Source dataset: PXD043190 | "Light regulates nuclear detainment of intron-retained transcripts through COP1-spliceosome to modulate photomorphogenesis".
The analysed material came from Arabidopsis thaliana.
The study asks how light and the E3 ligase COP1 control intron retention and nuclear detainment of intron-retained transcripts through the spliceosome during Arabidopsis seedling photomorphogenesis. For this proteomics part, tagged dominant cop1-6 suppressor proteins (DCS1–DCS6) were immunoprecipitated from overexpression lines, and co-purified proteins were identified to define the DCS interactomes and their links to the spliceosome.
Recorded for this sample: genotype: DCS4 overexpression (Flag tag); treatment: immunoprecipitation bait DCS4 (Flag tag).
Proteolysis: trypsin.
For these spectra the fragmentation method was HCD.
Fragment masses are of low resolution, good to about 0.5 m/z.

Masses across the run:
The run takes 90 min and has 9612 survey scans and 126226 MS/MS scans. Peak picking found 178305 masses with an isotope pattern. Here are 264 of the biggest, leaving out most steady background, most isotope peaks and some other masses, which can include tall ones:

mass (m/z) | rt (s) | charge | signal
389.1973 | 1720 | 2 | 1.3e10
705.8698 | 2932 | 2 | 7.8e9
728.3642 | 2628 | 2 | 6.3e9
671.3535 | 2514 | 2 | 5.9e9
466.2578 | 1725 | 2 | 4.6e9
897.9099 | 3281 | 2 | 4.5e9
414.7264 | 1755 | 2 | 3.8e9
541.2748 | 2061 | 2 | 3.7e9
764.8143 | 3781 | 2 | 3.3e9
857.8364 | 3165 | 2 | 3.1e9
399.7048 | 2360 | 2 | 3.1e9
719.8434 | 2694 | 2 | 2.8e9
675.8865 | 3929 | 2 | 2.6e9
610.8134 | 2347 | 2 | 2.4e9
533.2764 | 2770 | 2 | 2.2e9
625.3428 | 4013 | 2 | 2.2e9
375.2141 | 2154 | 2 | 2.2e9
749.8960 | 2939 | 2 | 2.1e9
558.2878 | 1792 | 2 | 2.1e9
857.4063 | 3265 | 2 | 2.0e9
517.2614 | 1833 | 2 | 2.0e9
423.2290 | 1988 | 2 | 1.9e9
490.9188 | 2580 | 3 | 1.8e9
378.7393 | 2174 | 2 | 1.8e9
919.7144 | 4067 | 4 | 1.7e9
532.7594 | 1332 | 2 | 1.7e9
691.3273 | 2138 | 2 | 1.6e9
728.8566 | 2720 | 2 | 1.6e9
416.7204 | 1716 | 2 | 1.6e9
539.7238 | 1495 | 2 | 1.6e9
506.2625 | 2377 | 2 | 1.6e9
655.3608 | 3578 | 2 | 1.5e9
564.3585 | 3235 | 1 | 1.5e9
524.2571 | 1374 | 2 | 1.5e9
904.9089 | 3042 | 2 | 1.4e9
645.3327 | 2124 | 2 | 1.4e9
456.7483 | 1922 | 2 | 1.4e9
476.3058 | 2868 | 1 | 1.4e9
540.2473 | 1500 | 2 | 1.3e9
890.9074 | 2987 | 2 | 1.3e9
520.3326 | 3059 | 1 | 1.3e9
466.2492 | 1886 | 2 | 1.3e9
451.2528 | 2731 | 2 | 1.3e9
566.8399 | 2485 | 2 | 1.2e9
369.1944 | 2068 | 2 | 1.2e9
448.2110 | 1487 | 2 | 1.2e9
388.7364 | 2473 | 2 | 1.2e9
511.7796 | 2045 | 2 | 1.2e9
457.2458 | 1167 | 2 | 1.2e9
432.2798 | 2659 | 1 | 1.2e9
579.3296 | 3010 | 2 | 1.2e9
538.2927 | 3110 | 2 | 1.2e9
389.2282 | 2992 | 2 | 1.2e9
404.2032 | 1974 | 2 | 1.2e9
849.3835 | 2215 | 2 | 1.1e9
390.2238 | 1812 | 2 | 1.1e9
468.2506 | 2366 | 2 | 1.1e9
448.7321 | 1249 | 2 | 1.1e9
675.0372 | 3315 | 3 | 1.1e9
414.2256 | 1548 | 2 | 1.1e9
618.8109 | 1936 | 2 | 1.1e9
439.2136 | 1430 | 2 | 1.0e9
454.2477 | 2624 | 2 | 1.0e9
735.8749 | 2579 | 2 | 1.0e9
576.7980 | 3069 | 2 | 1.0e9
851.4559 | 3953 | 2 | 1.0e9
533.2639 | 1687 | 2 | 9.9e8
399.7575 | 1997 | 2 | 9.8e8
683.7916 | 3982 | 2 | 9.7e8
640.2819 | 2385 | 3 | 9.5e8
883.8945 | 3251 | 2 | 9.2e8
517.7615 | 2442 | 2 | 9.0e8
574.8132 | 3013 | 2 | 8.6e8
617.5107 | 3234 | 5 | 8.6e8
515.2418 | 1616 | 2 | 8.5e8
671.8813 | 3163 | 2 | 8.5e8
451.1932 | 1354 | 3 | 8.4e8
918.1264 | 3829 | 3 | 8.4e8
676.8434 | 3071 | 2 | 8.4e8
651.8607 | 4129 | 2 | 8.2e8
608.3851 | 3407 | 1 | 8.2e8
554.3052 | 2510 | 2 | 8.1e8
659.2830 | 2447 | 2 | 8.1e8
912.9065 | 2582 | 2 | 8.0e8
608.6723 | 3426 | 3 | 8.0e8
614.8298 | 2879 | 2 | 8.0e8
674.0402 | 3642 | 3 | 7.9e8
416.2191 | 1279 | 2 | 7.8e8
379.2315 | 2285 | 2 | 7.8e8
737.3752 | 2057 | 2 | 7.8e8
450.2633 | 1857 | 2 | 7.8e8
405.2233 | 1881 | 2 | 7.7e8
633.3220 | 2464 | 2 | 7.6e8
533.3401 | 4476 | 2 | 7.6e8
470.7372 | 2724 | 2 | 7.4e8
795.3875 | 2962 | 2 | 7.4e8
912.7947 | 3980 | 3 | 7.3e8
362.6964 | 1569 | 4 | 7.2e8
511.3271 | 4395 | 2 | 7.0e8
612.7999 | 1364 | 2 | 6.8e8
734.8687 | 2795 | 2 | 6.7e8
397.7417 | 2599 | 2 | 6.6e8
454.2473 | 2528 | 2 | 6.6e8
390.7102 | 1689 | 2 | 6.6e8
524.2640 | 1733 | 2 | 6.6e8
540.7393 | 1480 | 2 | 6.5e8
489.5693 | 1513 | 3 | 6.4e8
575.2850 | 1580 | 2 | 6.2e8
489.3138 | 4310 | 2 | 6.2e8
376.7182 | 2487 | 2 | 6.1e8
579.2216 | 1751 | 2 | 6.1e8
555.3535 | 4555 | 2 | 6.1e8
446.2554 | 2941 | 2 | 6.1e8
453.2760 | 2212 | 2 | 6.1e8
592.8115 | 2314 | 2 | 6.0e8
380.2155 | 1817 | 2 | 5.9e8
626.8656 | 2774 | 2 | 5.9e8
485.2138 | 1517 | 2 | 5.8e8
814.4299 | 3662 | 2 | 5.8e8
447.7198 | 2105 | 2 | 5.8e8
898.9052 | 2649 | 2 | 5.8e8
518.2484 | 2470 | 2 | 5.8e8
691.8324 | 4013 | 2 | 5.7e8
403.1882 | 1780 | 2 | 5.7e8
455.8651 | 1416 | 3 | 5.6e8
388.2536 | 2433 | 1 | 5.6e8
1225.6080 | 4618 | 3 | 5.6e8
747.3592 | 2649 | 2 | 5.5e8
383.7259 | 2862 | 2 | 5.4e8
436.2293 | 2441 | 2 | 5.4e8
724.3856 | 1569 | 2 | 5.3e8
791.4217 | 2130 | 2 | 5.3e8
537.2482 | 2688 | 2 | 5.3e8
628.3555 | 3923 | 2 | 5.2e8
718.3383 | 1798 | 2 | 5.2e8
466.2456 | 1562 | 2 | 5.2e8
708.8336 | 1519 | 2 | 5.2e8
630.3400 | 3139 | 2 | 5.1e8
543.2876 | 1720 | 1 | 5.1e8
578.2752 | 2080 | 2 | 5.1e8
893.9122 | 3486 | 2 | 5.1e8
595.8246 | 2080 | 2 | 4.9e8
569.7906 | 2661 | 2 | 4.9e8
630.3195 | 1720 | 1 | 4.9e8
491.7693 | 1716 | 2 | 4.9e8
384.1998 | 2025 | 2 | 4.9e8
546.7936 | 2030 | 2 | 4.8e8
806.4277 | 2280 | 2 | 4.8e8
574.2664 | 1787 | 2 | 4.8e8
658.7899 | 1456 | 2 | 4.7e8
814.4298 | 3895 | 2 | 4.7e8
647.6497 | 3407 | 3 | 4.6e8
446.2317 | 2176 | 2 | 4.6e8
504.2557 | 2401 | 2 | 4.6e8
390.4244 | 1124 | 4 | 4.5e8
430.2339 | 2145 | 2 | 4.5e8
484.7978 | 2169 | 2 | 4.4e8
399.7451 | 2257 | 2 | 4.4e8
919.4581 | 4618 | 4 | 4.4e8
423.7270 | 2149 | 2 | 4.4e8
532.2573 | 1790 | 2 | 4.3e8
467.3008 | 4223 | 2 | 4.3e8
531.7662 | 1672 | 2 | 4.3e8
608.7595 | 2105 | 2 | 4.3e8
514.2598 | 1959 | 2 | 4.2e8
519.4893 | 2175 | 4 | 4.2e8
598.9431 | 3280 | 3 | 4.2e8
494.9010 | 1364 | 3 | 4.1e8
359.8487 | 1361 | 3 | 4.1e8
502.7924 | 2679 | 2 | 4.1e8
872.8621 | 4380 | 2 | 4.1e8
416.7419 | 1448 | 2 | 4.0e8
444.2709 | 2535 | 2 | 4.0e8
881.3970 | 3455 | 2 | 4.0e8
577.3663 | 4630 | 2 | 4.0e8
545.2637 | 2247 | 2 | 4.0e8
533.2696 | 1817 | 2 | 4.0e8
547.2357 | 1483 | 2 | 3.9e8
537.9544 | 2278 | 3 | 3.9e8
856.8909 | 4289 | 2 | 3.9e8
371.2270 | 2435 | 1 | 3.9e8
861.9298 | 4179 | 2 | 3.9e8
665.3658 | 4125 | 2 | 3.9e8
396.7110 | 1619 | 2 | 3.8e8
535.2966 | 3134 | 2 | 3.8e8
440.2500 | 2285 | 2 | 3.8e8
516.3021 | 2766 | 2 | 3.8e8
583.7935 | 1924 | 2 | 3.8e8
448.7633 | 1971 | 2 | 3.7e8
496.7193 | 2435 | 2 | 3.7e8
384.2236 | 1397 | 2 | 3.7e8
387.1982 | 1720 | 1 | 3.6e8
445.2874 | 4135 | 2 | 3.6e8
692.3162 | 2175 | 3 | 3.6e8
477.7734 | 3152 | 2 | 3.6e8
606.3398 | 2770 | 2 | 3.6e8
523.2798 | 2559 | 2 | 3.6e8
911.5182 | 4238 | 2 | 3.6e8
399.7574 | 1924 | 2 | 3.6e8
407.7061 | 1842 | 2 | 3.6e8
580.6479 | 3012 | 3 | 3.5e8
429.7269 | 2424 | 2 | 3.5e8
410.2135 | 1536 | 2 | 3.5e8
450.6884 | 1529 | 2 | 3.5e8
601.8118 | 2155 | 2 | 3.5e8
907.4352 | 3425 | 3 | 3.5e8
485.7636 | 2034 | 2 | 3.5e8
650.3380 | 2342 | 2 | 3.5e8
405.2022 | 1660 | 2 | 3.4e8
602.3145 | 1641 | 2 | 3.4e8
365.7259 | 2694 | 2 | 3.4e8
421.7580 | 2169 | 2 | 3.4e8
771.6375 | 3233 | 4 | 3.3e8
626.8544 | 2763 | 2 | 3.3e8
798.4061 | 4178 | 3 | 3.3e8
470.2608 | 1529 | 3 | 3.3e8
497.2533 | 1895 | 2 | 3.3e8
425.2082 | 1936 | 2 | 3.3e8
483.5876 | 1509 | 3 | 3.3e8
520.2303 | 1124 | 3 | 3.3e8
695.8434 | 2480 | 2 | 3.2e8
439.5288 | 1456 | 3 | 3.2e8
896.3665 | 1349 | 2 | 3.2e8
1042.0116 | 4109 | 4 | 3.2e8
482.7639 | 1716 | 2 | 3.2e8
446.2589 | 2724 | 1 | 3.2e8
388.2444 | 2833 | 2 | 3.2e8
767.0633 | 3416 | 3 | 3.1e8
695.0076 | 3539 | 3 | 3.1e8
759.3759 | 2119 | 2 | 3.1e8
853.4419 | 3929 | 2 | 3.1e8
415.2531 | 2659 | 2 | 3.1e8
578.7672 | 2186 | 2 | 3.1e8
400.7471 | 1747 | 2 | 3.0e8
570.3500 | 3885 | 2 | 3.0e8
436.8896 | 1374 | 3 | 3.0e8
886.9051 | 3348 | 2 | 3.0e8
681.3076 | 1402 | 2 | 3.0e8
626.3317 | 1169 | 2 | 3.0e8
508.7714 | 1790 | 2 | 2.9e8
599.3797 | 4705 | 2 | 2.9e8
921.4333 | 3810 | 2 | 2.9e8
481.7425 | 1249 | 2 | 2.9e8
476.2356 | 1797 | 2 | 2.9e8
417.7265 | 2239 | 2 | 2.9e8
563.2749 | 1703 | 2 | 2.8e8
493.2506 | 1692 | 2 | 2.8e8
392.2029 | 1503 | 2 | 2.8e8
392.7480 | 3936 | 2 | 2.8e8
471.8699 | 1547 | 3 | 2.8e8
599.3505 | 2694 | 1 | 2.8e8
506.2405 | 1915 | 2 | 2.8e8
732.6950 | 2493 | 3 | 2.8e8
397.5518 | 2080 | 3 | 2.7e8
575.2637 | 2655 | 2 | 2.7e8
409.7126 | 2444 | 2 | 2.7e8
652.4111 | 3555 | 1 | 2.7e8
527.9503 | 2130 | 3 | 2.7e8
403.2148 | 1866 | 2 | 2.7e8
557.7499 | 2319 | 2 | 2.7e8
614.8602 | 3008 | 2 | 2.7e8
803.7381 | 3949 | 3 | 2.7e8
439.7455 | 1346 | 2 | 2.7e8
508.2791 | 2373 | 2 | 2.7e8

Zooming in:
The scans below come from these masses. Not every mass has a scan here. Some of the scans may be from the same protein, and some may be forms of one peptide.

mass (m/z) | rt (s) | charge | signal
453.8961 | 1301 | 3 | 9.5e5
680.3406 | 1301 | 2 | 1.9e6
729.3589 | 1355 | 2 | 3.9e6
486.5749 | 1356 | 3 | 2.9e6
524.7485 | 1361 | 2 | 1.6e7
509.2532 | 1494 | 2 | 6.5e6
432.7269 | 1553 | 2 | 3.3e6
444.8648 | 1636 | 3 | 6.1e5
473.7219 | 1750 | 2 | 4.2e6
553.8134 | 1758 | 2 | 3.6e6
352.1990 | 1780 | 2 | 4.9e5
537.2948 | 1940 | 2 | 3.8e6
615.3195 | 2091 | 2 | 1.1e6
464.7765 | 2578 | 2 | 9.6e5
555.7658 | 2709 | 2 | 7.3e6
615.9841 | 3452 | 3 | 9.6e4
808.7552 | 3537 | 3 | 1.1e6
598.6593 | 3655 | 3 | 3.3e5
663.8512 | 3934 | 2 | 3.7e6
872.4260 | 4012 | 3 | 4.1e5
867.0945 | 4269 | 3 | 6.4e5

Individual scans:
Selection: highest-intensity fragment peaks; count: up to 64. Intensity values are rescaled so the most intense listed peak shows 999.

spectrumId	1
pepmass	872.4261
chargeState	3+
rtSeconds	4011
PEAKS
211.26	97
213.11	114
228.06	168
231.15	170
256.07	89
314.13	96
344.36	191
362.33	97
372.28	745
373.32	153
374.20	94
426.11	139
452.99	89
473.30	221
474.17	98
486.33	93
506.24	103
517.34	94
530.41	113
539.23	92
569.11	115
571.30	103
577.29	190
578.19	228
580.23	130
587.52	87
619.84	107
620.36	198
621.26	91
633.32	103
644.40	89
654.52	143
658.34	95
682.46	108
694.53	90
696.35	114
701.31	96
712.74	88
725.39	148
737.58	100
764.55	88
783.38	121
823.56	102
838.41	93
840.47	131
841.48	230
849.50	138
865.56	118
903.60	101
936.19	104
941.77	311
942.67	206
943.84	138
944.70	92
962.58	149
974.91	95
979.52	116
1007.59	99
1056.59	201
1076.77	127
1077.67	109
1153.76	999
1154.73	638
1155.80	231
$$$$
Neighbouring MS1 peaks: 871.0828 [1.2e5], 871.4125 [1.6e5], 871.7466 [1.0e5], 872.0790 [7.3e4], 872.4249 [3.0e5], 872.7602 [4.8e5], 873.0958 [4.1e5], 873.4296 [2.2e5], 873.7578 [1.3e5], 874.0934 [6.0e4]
Matched peaks: y4 at 372.28; y5 +T at 473.30; y6 +F at 620.36; y7 +Y at 783.38; y8 +G at 840.47; y9 +T at 941.77; y10 +D at 1056.59; y11 +P at 1153.76; b3 +FTL at 362.33; b8 at 849.50; b9 +L at 962.58; b2-H2O at 231.15; y4 M+1 at 373.32; y6 M+1 at 621.26; y9 M+1 at 942.67; y11 M+1 at 1154.73
Proposed sequence: FTLAM[+15.9949]APTLNLDGTPDTGYFTPGAK - 99%
Protein: DNA-directed RNA polymerases II, IV and V subunit 8B (NRPB8B, Q9M1A8)

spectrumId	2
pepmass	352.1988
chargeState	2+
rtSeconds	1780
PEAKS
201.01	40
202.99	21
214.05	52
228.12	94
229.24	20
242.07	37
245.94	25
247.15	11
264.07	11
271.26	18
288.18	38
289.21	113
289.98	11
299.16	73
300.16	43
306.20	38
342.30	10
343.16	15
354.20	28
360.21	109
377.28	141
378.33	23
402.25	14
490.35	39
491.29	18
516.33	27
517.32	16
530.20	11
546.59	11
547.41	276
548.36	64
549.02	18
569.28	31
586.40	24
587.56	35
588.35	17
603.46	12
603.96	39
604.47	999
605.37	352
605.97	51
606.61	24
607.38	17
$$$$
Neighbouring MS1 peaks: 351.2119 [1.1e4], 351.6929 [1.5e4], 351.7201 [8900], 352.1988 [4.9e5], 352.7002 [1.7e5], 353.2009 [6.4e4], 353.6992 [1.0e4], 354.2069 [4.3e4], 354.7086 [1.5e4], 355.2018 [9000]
Matched peaks: y2 +MR at 306.20; y3 +A at 377.28; y4 +L at 490.35; y5 +G at 547.41; y6 +G at 604.47; y2-H2O at 288.18; y2-NH3 at 289.21; y3-NH3 at 360.21; y6-H2O at 586.40; y3 M+1 at 378.33; y5 M+1 at 548.36; y6 M+1 at 605.37
Proposed sequence: VGGLAMR - 99%
Protein: Serine/threonine-protein kinase TOR (TOR, Q9FR53)

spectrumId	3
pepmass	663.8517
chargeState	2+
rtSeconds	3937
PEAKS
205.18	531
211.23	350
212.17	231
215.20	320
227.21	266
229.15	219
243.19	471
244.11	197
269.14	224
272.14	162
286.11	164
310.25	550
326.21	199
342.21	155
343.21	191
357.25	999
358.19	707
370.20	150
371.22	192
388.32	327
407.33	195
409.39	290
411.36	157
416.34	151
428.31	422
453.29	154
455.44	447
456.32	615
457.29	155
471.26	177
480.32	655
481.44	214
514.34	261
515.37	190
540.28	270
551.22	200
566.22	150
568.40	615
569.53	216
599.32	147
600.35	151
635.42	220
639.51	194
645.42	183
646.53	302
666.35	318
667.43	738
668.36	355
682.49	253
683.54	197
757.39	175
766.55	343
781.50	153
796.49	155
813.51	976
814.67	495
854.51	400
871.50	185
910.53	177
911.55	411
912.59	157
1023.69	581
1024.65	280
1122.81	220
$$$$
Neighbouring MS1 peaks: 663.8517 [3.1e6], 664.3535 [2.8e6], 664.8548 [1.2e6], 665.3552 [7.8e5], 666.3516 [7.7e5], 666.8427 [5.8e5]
Matched peaks: y2 +VS at 205.18; y5 +PLV at 514.34; y6 +M at 645.42; y8 +PE at 871.50; b2 +IE at 243.19; b3 +N at 357.25; b4 +V at 456.32; b6 +PE at 682.49; b7 +M at 813.51; b8 +P at 910.53; b9 +L at 1023.69; b7-NH3 at 796.49; a2 at 215.20; a4 at 428.31; b4 M+1 at 457.29; b7 M+1 at 814.67; b9 M+1 at 1024.65
Proposed sequence: IENVPEMPLVVS - 99%
Protein: Large ribosomal subunit protein uL4y (RPL4D, P49691) (or a close relative)

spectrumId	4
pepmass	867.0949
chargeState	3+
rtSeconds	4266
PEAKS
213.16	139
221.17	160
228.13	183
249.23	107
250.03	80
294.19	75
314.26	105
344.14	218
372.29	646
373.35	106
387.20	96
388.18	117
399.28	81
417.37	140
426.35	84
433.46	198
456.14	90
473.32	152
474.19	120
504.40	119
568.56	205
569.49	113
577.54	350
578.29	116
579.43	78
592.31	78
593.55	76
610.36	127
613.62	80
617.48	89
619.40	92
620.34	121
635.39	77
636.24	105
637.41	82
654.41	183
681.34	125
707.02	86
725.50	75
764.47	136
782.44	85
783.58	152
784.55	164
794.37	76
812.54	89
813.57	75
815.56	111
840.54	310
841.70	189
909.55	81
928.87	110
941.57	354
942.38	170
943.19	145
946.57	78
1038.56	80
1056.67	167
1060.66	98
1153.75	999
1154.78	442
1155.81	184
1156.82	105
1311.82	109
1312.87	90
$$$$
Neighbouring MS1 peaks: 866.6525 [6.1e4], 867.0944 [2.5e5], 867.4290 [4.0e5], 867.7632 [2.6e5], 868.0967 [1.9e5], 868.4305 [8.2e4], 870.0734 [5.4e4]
Relative to scan 1, this peptide measures about 15.99 Da lighter. Shared peaks include that scan's y4, y5, y6, y7, y8, y9, y10 and y11. Moved by the same mass: scan 1's b9 to 946.57.
Matched peaks: y4 at 372.29; y5 +T at 473.32; y6 +F at 620.34; y7 +Y at 783.58; y8 +G at 840.54; y9 +T at 941.57; y10 +D at 1056.67; y11 +P at 1153.75; y11²⁺ at 577.54; y13 +GT at 1311.82; b2 +FT at 249.23; b4 +LA at 433.46; b6 +MA at 635.39; b9 +PTL at 946.57; b10 +N at 1060.66; y10-H2O at 1038.56; b6-H2O at 617.48; b8-H2O at 815.56; a2 at 221.17; y4 M+1 at 373.35; y8 M+1 at 841.70; y9 M+1 at 942.38; y11 M+1 at 1154.78; y13 M+1 at 1312.87
Proposed sequence: FTLAMAPTLNLDGTPDTGYFTPGAK - 99%
Protein: DNA-directed RNA polymerases II, IV and V subunit 8B (NRPB8B, Q9M1A8)

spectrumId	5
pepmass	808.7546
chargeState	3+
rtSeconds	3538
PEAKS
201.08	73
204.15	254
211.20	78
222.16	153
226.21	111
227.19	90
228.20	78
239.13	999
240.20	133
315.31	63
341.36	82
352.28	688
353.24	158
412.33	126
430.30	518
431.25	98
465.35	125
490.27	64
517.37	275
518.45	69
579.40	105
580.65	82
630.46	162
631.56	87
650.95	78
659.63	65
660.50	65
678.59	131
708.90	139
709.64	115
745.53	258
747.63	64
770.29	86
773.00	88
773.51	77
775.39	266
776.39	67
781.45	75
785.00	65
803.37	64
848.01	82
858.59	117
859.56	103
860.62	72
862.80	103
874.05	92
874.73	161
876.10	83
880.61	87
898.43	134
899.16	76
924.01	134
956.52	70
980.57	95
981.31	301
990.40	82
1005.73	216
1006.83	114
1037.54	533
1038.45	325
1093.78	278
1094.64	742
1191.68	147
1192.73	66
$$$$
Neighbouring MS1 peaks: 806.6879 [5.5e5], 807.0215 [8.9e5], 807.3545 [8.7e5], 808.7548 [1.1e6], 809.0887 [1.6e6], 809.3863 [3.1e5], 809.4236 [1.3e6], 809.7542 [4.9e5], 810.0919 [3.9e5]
Matched peaks: y2 +GK at 204.15; y4 +PE at 430.30; y5 +S at 517.37; y6 +I at 630.46; y7 +D at 745.53; y8 +L at 858.59; y9 +F at 1005.73; y10 +W at 1191.68; y12²⁺ +PQ at 708.90; y13²⁺ +K at 773.00; y15²⁺ +SD at 874.05; y17²⁺ +NV at 980.57; y19²⁺ +LI at 1093.78; b2 +TH at 239.13; b3 +L at 352.28; b4 +I at 465.35; b5 +N at 579.40; b6 +V at 678.59; b8 +SD at 880.61; b15²⁺ at 898.43; y3-H2O at 315.31; b7-H2O at 747.63; a2 at 211.20; y4-H2O or b11³⁺ at 412.33; b3 M+1 at 353.24; y4 M+1 at 431.25; y5 M+1 at 518.45; y6 M+1 at 631.56; y9 M+1 at 1006.83; y10 M+1 at 1192.73
Proposed sequence: THLINVSDKPQWFLDISPEGK - 99%
Protein: Glutathione S-transferase DHAR2 (DHAR2, Q9FRL8)

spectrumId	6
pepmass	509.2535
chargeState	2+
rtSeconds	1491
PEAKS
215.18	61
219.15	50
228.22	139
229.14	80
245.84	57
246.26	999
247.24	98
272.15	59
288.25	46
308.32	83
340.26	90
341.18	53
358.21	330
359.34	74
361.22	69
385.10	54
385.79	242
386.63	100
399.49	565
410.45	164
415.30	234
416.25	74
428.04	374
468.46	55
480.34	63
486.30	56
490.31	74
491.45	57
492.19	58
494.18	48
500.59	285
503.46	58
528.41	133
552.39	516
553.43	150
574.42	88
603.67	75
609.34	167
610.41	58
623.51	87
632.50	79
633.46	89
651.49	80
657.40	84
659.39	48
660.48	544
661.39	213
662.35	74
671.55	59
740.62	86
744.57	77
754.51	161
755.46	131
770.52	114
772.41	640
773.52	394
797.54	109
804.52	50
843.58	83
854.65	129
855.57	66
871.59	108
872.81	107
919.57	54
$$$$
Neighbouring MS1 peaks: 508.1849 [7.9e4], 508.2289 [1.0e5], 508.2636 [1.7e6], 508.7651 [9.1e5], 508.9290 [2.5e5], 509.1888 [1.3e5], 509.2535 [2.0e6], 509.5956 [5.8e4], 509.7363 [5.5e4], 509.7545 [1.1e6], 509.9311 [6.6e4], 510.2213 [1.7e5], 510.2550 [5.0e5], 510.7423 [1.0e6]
Matched peaks: y2 +VK at 246.26; y3 +D at 361.22; y4 +E at 490.31; y4²⁺ at 245.84; y6 +GI at 660.48; y7 +H at 797.54; y7²⁺ at 399.49; y8 +G at 854.65; y8²⁺ at 428.04; b3 +YGH at 358.21; b4 +G at 415.30; b5 +I at 528.41; b6 +E at 657.40; b7 +D at 772.41; b8 +V at 871.59; y2-H2O at 228.22; b3-H2O at 340.26; b7-H2O at 754.51; precursor-H2O²⁺ at 500.59; b3 M+1 at 359.34; b4 M+1 at 416.25; y6 M+1 at 661.39; b7 M+1 at 773.52; y8 M+1 at 855.57
Proposed sequence: YGHGIEDVK - 99%
Protein: GTPase ERA-like, chloroplastic (At5g66470, Q8VZ74)

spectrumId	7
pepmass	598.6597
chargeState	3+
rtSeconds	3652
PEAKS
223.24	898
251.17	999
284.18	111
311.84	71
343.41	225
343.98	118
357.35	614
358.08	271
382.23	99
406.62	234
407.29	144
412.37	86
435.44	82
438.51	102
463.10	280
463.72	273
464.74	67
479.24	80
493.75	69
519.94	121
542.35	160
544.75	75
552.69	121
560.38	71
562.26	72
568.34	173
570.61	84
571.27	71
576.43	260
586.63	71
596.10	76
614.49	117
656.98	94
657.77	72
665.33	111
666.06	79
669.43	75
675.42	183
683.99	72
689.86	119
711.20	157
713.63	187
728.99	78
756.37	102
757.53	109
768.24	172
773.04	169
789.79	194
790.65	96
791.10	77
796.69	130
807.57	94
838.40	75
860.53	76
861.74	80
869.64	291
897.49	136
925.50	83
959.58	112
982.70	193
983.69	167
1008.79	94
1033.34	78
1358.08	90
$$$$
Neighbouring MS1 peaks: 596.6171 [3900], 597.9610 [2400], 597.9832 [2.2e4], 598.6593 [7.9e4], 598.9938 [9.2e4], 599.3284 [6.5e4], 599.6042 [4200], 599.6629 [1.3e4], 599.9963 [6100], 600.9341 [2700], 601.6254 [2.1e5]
Matched peaks: y5 at 568.34; y6 +T at 669.43; y7 +S at 756.37; y8 +I at 869.64; y9 +L at 982.70; b2 +HI at 251.17; b5 +PDL at 576.43; b6 +H at 713.63; b6²⁺ at 357.35; b8 +VL at 925.50; b8²⁺ at 463.72; b9²⁺ +I at 519.94; a2 at 223.24; y8²⁺ or a4 at 435.44
Proposed sequence: HIPDLHVLISTPFHPA - 99%
Protein: Formate dehydrogenase, chloroplastic/mitochondrial (FDH1, Q9S7E4)

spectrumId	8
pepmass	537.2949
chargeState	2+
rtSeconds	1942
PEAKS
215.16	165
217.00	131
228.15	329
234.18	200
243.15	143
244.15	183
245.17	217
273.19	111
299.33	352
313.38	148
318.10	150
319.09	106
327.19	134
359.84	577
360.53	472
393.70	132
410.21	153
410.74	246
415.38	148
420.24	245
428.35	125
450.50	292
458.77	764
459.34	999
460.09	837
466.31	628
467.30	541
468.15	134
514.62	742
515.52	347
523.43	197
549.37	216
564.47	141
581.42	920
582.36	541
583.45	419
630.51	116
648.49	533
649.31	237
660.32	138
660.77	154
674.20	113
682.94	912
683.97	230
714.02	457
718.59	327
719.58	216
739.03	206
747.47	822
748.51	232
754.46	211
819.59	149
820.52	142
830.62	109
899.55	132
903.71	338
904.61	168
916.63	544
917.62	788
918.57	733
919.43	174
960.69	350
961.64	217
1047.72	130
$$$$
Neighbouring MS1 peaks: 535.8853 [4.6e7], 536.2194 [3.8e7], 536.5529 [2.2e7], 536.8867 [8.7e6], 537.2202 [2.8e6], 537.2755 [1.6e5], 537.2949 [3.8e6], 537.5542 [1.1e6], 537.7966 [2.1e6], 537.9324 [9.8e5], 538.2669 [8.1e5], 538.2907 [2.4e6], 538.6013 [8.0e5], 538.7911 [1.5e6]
Matched peaks: y2 +SK at 234.18; y4 +GE at 420.24; y5 +E at 549.37; y6 +V at 648.49; y7 +V at 747.47; y9 +GV at 903.71; y10 +G at 960.69; b3 +LGG at 228.15; b4 +V at 327.19; y6-H2O at 630.51; y6 M+1 at 649.31; y7 M+1 at 748.51; y9 M+1 at 904.61; y10 M+1 at 961.64
Proposed sequence: LGGVVVEGESK - 90%
Protein: GMP synthase [glutamine-hydrolyzing] (At1g63660, Q9CAD1)

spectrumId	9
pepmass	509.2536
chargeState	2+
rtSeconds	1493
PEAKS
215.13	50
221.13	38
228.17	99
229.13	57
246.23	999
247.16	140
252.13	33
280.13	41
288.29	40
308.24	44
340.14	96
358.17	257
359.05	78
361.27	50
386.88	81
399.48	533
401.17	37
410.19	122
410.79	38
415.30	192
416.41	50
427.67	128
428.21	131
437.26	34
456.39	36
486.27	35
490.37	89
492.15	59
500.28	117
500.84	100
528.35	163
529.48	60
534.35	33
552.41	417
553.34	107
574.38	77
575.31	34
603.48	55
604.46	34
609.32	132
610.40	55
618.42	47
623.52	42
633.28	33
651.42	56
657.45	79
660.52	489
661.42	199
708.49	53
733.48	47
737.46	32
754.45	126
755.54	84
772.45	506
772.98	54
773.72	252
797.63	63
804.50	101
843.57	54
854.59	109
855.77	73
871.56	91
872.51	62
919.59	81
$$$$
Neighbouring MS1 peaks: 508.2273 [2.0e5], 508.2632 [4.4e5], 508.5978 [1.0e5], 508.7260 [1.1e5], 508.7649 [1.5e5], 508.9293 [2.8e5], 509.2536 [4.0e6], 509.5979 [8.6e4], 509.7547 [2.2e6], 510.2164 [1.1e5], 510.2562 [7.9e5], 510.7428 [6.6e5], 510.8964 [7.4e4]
Same precursor as scan 6 and at about the same time. Recurring here: scan 6's b8, y2, y3, y4, y6, y7, y7²⁺ and y8.
Matched peaks: y2 +VK at 246.23; y3 +D at 361.27; y4 +E at 490.37; y5 +I at 603.48; y6 +G at 660.52; y7 +H at 797.63; y7²⁺ at 399.48; y8 +G at 854.59; b2 +YG at 221.13; b3 +H at 358.17; b4 +G at 415.30; b5 +I at 528.35; b6 +E at 657.45; b7 +D at 772.45; b7²⁺ at 386.88; b8 +V at 871.56; b7-H2O at 754.45; precursor-H2O²⁺ at 500.28; b3 M+1 at 359.05; b4 M+1 at 416.41; b5 M+1 at 529.48; y6 M+1 at 661.42; y8 M+1 at 855.77; b8 M+1 at 872.51
Proposed sequence: YGHGIEDVK - 99%
Protein: GTPase ERA-like, chloroplastic (At5g66470, Q8VZ74)

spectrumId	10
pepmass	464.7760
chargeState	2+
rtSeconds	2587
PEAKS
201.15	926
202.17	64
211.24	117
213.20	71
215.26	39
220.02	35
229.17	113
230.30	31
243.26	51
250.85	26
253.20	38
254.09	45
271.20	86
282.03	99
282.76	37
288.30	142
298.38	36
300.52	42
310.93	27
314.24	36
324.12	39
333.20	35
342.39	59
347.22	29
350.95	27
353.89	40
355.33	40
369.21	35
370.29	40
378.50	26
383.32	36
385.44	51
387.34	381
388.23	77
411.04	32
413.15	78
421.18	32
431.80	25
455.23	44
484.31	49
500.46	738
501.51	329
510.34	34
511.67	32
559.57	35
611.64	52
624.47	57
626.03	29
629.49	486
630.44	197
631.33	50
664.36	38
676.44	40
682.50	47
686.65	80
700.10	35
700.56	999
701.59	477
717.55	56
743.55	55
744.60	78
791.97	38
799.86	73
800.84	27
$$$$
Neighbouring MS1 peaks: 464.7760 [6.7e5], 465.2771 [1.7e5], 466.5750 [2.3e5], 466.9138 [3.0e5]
Matched peaks: y2 +LR at 288.30; y3 +V at 387.34; y4 +I at 500.46; y5 +E at 629.49; y6 +A at 700.56; b2 +EV at 229.17; y2-NH3 at 271.20; y3-NH3 at 370.29; y6-H2O at 682.50; b2-H2O at 211.24; a2 at 201.15; y3 M+1 at 388.23; y4 M+1 at 501.51; y5 M+1 at 630.44; y6 M+1 at 701.59
Proposed sequence: EVAEIVLR - 98%
Protein: Serine/threonine-protein kinase TOR (TOR, Q9FR53)

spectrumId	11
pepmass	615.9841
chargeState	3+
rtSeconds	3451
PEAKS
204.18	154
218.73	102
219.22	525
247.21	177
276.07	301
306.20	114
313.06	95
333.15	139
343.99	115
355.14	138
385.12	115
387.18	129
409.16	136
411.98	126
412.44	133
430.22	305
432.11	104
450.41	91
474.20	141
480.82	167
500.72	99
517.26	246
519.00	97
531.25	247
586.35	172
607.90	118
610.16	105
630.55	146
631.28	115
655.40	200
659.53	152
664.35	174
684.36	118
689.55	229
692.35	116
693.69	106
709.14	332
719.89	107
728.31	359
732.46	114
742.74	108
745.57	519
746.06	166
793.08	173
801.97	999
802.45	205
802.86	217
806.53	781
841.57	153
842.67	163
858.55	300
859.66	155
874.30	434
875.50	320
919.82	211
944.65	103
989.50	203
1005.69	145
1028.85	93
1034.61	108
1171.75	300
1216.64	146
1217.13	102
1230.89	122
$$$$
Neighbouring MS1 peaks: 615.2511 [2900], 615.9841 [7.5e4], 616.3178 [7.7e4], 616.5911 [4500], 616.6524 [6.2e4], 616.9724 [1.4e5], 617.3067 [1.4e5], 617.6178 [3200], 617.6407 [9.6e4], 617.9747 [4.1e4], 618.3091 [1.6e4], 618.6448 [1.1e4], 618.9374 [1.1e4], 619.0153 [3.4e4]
Compared with scan 5, this peptide measures about 578.31 Da lighter. Recurring here: that scan's y2, y5, y7, y8, y9 and y15²⁺.
Matched peaks: y2 +GK at 204.18; y3 +E at 333.15; y5 +SP at 517.26; y7 +DI at 745.57; y8 +L at 858.55; y9 +F at 1005.69; y15²⁺ at 874.30; b6 at 655.40; b10 at 1216.64; y4 or b4 at 430.22; y12²⁺ or b12²⁺ at 709.14; b15-H2O²⁺ or b7 at 841.57; precursor-H2O³⁺ at 610.16; y8 M+1 at 859.66
Proposed sequence: VSDKPQWFLDISPEGK - 99%
Protein: Glutathione S-transferase DHAR2 (DHAR2, Q9FRL8)

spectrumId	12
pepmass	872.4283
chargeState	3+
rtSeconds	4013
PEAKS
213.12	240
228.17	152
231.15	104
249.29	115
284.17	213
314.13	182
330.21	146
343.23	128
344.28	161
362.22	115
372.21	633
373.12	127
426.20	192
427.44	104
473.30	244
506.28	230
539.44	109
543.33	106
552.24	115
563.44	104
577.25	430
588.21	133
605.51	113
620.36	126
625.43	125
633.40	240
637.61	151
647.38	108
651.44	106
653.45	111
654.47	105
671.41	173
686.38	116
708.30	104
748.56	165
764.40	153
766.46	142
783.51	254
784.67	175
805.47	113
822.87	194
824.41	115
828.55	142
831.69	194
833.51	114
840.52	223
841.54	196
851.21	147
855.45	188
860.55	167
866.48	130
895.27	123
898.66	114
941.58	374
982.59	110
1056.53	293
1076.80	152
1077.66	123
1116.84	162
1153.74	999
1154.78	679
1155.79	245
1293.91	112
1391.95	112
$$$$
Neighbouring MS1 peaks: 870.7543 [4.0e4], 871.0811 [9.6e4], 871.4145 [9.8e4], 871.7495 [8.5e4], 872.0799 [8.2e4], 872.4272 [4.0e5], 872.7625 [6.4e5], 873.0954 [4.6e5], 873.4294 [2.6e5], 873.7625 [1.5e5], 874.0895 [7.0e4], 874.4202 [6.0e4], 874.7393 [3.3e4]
The same precursor as scan 1 and at about the same time. Shared peaks include that scan's y4, y5, y6, y7, y8, y9, y10 and y11.
Matched peaks: y4 at 372.21; y5 +T at 473.30; y6 +F at 620.36; y7 +Y at 783.51; y8 +G at 840.52; y9 +T at 941.58; y10 +D at 1056.53; y11 +P at 1153.74; y11²⁺ at 577.25; b2 +FT at 249.29; b3 +L at 362.22; b6 +AM[+15.9949]A at 651.44; b7 +P at 748.56; b10 +TLN at 1076.80; y7-NH3 at 766.46; b2-H2O at 231.15; b3-H2O at 344.28; b6-H2O at 633.40; y4 M+1 at 373.12; b10 M+1 at 1077.66; y11 M+1 at 1154.78
Proposed sequence: FTLAM[+15.9949]APTLNLDGTPDTGYFTPGAK - 99%
Protein: DNA-directed RNA polymerases II, IV and V subunit 8B (NRPB8B, Q9M1A8)

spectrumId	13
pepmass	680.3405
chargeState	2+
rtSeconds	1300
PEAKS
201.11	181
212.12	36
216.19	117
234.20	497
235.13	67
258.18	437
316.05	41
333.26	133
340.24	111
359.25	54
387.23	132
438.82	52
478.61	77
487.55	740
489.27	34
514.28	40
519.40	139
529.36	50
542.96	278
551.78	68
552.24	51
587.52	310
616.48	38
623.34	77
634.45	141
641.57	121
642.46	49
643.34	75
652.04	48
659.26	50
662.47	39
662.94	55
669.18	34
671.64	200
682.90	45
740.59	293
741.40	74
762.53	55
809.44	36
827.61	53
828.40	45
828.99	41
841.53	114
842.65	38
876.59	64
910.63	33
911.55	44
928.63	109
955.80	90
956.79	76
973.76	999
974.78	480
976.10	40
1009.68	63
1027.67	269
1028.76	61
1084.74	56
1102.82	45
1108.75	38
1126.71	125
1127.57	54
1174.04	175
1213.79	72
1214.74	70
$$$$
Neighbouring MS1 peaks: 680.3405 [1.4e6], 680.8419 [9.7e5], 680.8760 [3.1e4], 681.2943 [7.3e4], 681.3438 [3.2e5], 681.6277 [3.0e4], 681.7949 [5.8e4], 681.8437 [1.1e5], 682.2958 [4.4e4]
Matched peaks: y2 +SK at 234.20; y3 +V at 333.26; y5 +SV at 519.40; y6 +D at 634.45; y7 +K at 762.53; y8 +N at 876.59; y9 +P at 973.76; y9²⁺ at 487.55; y10 +E at 1102.82; y11²⁺ +A at 587.52; y12²⁺ +E at 652.04; b3 +GEA at 258.18; b4 +E at 387.23; b8 at 841.53; b9 +S at 928.63; b10 +V at 1027.67; b11 +V at 1126.71; b12 +S at 1213.79; y2-H2O at 216.19; y6-H2O at 616.48; y10-H2O at 1084.74; y10-H2O²⁺ at 542.96; b9-H2O at 910.63; b9-NH3 at 911.55; b10-H2O at 1009.68; b11-H2O at 1108.75; a4 at 359.25; precursor-H2O²⁺ at 671.64; b8 M+1 at 842.65; y9 M+1 at 974.78; b10 M+1 at 1028.76; b11 M+1 at 1127.57
Proposed sequence: GEAEPNKDSVVSK - 99%
Protein: Pyruvate dehydrogenase E1 component subunit alpha (AT9943_LOCUS7, A0A7G2DRX4)

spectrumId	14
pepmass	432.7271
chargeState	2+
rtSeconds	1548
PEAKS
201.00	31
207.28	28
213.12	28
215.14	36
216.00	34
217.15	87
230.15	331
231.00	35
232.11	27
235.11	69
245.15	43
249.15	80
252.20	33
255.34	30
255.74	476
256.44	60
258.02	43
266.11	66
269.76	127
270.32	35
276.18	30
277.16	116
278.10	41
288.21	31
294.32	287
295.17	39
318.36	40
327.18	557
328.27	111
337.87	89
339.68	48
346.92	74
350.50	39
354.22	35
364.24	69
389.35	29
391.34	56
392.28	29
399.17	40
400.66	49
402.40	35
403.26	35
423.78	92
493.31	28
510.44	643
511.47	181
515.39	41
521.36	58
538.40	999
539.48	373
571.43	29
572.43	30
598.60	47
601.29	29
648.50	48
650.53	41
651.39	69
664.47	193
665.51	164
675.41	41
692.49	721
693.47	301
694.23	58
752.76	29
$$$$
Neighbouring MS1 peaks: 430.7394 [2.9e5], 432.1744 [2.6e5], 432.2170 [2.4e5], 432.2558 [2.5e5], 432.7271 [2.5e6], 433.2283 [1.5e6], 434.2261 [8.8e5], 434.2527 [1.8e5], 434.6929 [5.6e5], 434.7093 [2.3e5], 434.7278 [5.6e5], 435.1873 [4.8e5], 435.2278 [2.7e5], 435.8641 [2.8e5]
Matched peaks: y3 +GPG at 230.15; y4 +P at 327.18; y6 +PF at 571.43; b2 +RH at 294.32; b3 +P at 391.34; b4 +F at 538.40; b4²⁺ at 269.76; b6 +PG at 692.49; b2-H2O at 276.18; b2-NH3 at 277.16; b4-NH3 at 521.36; b6-NH3 at 675.41; a6 at 664.47; precursor-H2O²⁺ at 423.78; b4 M+1 at 539.48; b6 M+1 at 693.47
Proposed sequence: RHPFPGPG - 98%
Protein: GMP synthase [glutamine-hydrolyzing] (At1g63660, Q9CAD1)

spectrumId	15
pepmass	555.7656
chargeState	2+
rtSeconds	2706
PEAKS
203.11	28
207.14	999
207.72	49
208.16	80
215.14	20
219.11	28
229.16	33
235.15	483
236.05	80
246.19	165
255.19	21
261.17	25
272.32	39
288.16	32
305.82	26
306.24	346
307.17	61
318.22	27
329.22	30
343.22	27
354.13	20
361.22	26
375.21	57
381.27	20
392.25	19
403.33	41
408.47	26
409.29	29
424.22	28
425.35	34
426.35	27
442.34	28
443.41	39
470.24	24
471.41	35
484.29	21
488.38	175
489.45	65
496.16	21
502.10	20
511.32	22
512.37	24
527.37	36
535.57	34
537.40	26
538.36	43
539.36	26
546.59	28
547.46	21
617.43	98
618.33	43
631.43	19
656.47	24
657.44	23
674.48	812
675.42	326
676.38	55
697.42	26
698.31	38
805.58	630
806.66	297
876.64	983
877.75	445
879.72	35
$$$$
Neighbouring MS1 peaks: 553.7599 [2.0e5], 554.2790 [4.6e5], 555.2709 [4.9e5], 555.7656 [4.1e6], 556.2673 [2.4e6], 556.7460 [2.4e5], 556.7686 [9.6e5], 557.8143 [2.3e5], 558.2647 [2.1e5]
Matched peaks: y2 +AR at 246.19; y3 +E at 375.21; y4 +L at 488.38; y5 +E at 617.43; y6 +G at 674.48; y7 +M at 805.58; y8 +A at 876.64; b2 +SF at 235.15; b3 +A at 306.24; y6-H2O at 656.47; b3-H2O at 288.16; a2 at 207.14; a4 at 409.29; y4 M+1 at 489.45; y5 M+1 at 618.33; y6 M+1 at 675.42; y7 M+1 at 806.66; y8 M+1 at 877.75
Proposed sequence: SFAMGELEAR - 99%
Protein: ATP-dependent Clp protease ATP-binding subunit CLPT2, chloroplastic (CLPT2, Q8GW78)

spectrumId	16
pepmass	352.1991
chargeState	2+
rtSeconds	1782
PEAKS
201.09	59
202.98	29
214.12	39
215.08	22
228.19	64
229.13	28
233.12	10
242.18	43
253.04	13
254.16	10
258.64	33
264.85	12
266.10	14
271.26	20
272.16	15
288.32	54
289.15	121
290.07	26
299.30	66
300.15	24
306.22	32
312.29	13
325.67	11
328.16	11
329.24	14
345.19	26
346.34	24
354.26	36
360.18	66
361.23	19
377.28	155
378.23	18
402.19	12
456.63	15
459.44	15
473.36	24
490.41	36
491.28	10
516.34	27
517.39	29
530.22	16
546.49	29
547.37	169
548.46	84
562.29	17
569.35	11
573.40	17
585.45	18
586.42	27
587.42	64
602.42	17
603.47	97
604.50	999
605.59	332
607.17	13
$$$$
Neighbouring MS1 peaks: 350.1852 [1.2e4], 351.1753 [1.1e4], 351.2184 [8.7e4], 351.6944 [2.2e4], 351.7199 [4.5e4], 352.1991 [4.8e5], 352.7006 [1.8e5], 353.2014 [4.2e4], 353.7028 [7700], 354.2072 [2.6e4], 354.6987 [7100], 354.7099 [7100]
Same precursor as scan 2 and at about the same time. The peaks in common include that scan's y2, y3, y4, y5 and y6.
Matched peaks: y2 +MR at 306.22; y3 +A at 377.28; y4 +L at 490.41; y5 +G at 547.37; y6 +G at 604.50; b3 +VGG at 214.12; y2-NH3 at 289.15; y3-NH3 at 360.18; y4-NH3 at 473.36; y6-H2O at 586.42; y6-NH3 at 587.42; a4 at 299.30; y3-NH3 M+1 at 361.23; y3 M+1 at 378.23; y4 M+1 at 491.28; y6 M+1 at 605.59
Proposed sequence: VGGLAMR - 99%
Protein: Serine/threonine-protein kinase TOR (TOR, Q9FR53)

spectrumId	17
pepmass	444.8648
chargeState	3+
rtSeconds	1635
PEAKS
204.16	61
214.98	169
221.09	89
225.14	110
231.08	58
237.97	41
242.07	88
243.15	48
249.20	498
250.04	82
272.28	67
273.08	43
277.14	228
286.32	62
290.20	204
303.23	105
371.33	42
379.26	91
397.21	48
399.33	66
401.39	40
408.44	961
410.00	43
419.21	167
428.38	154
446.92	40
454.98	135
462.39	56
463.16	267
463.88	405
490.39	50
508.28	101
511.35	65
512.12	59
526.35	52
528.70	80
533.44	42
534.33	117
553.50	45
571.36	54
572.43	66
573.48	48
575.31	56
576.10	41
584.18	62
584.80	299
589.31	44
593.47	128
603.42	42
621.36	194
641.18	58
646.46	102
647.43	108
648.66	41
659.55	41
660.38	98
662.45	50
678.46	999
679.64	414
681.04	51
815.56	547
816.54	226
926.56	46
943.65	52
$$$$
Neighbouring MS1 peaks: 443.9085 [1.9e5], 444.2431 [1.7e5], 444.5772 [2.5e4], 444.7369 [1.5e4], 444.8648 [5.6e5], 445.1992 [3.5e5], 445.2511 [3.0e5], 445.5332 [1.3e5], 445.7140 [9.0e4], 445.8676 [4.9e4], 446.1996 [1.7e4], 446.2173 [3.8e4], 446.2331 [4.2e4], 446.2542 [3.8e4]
Matched peaks: y2 +DR at 290.20; y3 +E at 419.21; y4 +D at 534.33; y5 +S at 621.36; y6 +G at 678.46; y7 +H at 815.56; y7²⁺ at 408.44; y8 +Q at 943.65; y9²⁺ +L at 528.70; y10²⁺ +E at 593.47; b2 +FE at 277.14; y2-H2O at 272.28; y6-H2O at 660.38; a2 at 249.20; y6 M+1 at 679.64; y7 M+1 at 816.54
Proposed sequence: FELQHGSDEDR - 99%
Protein: Protein STABILIZED1 (STA1, Q9ZT71)

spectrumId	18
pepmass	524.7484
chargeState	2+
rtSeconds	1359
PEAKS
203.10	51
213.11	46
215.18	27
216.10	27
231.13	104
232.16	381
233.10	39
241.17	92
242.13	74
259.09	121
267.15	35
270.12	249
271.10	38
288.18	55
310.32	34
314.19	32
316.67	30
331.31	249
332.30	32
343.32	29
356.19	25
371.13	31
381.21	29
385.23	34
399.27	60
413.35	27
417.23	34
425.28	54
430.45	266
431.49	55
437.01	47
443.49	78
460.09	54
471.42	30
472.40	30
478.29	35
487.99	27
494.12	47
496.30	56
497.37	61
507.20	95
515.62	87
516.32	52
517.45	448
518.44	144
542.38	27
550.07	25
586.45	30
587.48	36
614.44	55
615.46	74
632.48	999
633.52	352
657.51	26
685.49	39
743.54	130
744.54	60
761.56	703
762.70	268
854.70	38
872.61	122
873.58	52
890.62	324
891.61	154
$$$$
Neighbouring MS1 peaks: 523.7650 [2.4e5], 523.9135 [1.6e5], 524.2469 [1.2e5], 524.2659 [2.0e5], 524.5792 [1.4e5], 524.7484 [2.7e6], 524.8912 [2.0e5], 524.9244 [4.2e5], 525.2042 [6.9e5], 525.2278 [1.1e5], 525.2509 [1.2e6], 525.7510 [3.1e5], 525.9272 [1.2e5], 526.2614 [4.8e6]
Matched peaks: y4 at 517.45; y6 +DE at 761.56; b2 +DD at 231.13; b2-H2O at 213.11; b3-H2O at 270.12; b4-H2O at 385.23; b6-H2O at 615.46; a2 at 203.10; y6-H2O or b7-H2O at 743.54; precursor-H2O²⁺ at 515.62; y4 M+1 at 518.44; y6 M+1 at 762.70
Proposed sequence: DDGDETKLR - 55%; DDGEDTKLR - 30%; another sequence or form - 15%
The order of two neighbouring residues is in doubt.
Protein: Serine/threonine-protein kinase TOR (TOR, Q9FR53), if the peptide is right

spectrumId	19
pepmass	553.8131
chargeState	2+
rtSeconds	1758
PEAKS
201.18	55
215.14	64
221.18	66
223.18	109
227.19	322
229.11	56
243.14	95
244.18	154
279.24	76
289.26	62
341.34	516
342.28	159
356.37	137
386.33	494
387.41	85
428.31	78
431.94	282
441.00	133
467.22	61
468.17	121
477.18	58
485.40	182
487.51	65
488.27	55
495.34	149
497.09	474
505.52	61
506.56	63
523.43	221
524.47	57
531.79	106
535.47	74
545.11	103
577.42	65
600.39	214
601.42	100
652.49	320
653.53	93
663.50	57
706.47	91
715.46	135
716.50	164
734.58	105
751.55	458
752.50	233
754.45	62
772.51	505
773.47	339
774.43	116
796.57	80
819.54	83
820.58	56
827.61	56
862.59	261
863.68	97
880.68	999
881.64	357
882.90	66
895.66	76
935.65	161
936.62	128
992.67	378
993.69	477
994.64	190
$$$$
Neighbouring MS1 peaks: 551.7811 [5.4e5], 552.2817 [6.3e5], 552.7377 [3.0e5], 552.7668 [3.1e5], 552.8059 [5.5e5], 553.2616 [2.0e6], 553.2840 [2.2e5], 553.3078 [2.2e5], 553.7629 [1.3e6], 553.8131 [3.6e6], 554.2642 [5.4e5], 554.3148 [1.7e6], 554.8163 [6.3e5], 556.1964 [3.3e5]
Matched peaks: no ion series assigned
Proposed sequence: unknown

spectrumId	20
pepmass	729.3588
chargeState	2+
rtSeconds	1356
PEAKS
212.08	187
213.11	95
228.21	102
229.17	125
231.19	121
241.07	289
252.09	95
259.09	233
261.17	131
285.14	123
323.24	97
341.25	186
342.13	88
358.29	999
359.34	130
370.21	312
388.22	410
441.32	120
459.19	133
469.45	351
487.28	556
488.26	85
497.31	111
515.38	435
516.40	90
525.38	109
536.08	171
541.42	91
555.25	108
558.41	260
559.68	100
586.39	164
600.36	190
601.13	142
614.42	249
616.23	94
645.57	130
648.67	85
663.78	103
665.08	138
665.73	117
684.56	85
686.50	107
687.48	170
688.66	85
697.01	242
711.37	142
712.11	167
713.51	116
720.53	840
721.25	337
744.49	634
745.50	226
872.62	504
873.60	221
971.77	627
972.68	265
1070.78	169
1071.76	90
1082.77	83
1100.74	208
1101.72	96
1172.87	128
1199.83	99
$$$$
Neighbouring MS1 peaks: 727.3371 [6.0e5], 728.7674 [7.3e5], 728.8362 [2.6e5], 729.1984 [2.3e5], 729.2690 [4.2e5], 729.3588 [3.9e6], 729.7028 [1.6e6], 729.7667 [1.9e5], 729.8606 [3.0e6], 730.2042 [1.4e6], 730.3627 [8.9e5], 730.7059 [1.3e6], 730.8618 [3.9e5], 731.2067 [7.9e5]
Matched peaks: y2 +NK at 261.17; y3 +P at 358.29; y5 +AE at 558.41; y6 +E at 687.48; y7 +G at 744.49; y8 +K at 872.62; y9 +V at 971.77; y10 +V at 1070.78; y10²⁺ at 536.08; y11 +E at 1199.83; y12²⁺ +E at 665.08; b2 +EE at 259.09; b3 +E at 388.22; b5 +VV at 586.39; b10 at 1100.74; y5-NH3 at 541.42; b3-H2O at 370.21; a2 at 231.19; a6 at 686.50; b4-H2O or y4-H2O at 469.45; b4 or y4 at 487.28; precursor-H2O²⁺ at 720.53; y3 M+1 at 359.34; y6 M+1 at 688.66; y7 M+1 at 745.50; y8 M+1 at 873.60; y9 M+1 at 972.68; y10 M+1 at 1071.76; b10 M+1 at 1101.72
Proposed sequence: EEEVVKGEAEPNK - 99%
Protein: Pyruvate dehydrogenase E1 component subunit alpha (AT9943_LOCUS7, A0A7G2DRX4)

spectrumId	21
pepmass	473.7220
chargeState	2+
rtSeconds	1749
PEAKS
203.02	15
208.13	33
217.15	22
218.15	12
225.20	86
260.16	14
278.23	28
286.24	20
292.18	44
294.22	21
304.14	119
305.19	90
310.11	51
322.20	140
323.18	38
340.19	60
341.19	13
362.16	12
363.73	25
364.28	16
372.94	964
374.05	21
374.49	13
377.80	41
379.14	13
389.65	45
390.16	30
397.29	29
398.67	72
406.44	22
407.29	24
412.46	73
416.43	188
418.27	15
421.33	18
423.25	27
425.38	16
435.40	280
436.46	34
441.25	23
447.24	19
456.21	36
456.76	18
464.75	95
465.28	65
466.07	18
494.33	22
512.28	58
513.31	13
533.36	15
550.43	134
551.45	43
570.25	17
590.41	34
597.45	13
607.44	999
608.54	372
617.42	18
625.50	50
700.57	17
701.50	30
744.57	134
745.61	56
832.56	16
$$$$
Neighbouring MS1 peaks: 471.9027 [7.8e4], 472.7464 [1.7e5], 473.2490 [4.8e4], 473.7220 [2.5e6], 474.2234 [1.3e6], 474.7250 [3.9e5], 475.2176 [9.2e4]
Matched peaks: y3 +IFR at 435.40; y4 +D at 550.43; y5 +G at 607.44; y6 +H at 744.57; y6²⁺ at 372.94; y7²⁺ +S at 416.43; b3 +DSH at 340.19; b4 +G at 397.29; b5 +D at 512.28; b6 +I at 625.50; y5-NH3 at 590.41; b3-H2O at 322.20; b5-H2O at 494.33; precursor-H2O²⁺ at 464.75; y3 M+1 at 436.46; b5 M+1 at 513.31; y4 M+1 at 551.45; y5 M+1 at 608.54; y6 M+1 at 745.61
Proposed sequence: DSHGDIFR - 99%
Protein: Methylmalonate-semialdehyde dehydrogenase [acylating], mitochondrial (ALDH6B2, Q0WM29)

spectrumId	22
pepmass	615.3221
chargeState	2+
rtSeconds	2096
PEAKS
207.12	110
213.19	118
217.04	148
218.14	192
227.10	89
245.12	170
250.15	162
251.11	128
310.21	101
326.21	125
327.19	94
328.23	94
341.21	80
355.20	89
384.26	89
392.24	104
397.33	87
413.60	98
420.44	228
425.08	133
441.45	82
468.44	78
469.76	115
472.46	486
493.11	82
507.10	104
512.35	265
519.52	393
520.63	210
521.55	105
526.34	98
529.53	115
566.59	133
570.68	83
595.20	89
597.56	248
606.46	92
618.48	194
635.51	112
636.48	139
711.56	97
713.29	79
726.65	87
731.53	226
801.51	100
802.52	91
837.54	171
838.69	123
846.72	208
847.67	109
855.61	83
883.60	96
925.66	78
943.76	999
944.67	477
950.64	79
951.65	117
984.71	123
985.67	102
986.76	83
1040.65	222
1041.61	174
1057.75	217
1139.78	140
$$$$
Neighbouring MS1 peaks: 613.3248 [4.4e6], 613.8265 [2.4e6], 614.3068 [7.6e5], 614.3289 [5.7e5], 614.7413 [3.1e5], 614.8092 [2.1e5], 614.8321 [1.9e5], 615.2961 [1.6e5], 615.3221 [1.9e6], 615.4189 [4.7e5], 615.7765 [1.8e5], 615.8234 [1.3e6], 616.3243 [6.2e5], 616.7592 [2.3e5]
Matched peaks: y4 at 420.44; y5 +V at 519.52; y6 +V at 618.48; y7 +L at 731.53; y8 +D at 846.72; y9 +P at 943.76; y9²⁺ at 472.46; y10 +N at 1057.75; y10²⁺ at 529.53; b4 at 384.26; b7 +DLV at 711.56; y9-H2O at 925.66; precursor-H2O²⁺ at 606.46; y8 M+1 at 847.67; y9 M+1 at 944.67
Proposed sequence: TANPDLVVSDAK - 99%
Protein: ATP-dependent Clp protease ATP-binding subunit CLPT2, chloroplastic (CLPT2, Q8GW78)

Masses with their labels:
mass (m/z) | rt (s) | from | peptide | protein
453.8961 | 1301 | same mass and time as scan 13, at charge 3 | GEAEPNKDSVVSK | Pyruvate dehydrogenase E1 component subunit alpha (A0A7G2DRX4)
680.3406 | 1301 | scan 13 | GEAEPNKDSVVSK | Pyruvate dehydrogenase E1 component subunit alpha (A0A7G2DRX4)
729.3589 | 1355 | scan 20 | EEEVVKGEAEPNK | Pyruvate dehydrogenase E1 component subunit alpha (A0A7G2DRX4)
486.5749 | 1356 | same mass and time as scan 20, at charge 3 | EEEVVKGEAEPNK | Pyruvate dehydrogenase E1 component subunit alpha (A0A7G2DRX4)
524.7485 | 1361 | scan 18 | DDGDETKLR (uncertain) | TOR, if the peptide is right
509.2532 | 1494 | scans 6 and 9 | YGHGIEDVK | At5g66470
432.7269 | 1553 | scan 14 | RHPFPGPG | GMP synthase [glutamine-hydrolyzing] (Q9CAD1)
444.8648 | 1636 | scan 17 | FELQHGSDEDR | STA1
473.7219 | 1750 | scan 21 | DSHGDIFR | ALDH6B2
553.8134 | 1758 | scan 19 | unassigned | -
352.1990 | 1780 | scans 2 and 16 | VGGLAMR | TOR
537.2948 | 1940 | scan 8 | LGGVVVEGESK | GMP synthase [glutamine-hydrolyzing] (Q9CAD1)
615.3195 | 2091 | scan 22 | TANPDLVVSDAK | CLPT2
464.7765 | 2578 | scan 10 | EVAEIVLR | TOR
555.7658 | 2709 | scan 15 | SFAMGELEAR | CLPT2
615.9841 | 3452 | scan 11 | VSDKPQWFLDISPEGK | DHAR2
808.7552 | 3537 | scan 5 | THLINVSDKPQWFLDISPEGK | DHAR2
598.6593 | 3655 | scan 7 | HIPDLHVLISTPFHPA | FDH1
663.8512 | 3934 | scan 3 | IENVPEMPLVVS | RPL4D (or a close relative)
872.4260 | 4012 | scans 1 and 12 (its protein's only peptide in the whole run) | FTLAM[+15.9949]APTLNLDGTPDTGYFTPGAK | NRPB8B (rests on one peptide)
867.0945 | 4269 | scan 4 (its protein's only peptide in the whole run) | FTLAMAPTLNLDGTPDTGYFTPGAK | NRPB8B (rests on one peptide)

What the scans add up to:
- Scans 2, 10 and 16: 2 peptides of Serine/threonine-protein kinase TOR (TOR, Q9FR53). These scans cover residues 296-303 and 730-736 of its 2481 residues. Scan 18 may belong here too.
- Scans 5 and 11: 2 peptides of Glutathione S-transferase DHAR2 (DHAR2, Q9FRL8). These scans cover residues 39-59 of its 213 residues.
- Scans 8 and 14: 2 peptides of GMP synthase [glutamine-hydrolyzing] (At1g63660, Q9CAD1). These scans cover residues 101-111 and 408-415 of its 534 residues.
- Scans 13 and 20: 2 peptides of Pyruvate dehydrogenase E1 component subunit alpha (AT9943_LOCUS7, A0A7G2DRX4). These scans cover residues 622-640 of its 835 residues.
- Scans 15 and 22: 2 peptides of ATP-dependent Clp protease ATP-binding subunit CLPT2, chloroplastic (CLPT2, Q8GW78). These scans cover residues 79-90 and 101-110 of its 241 residues.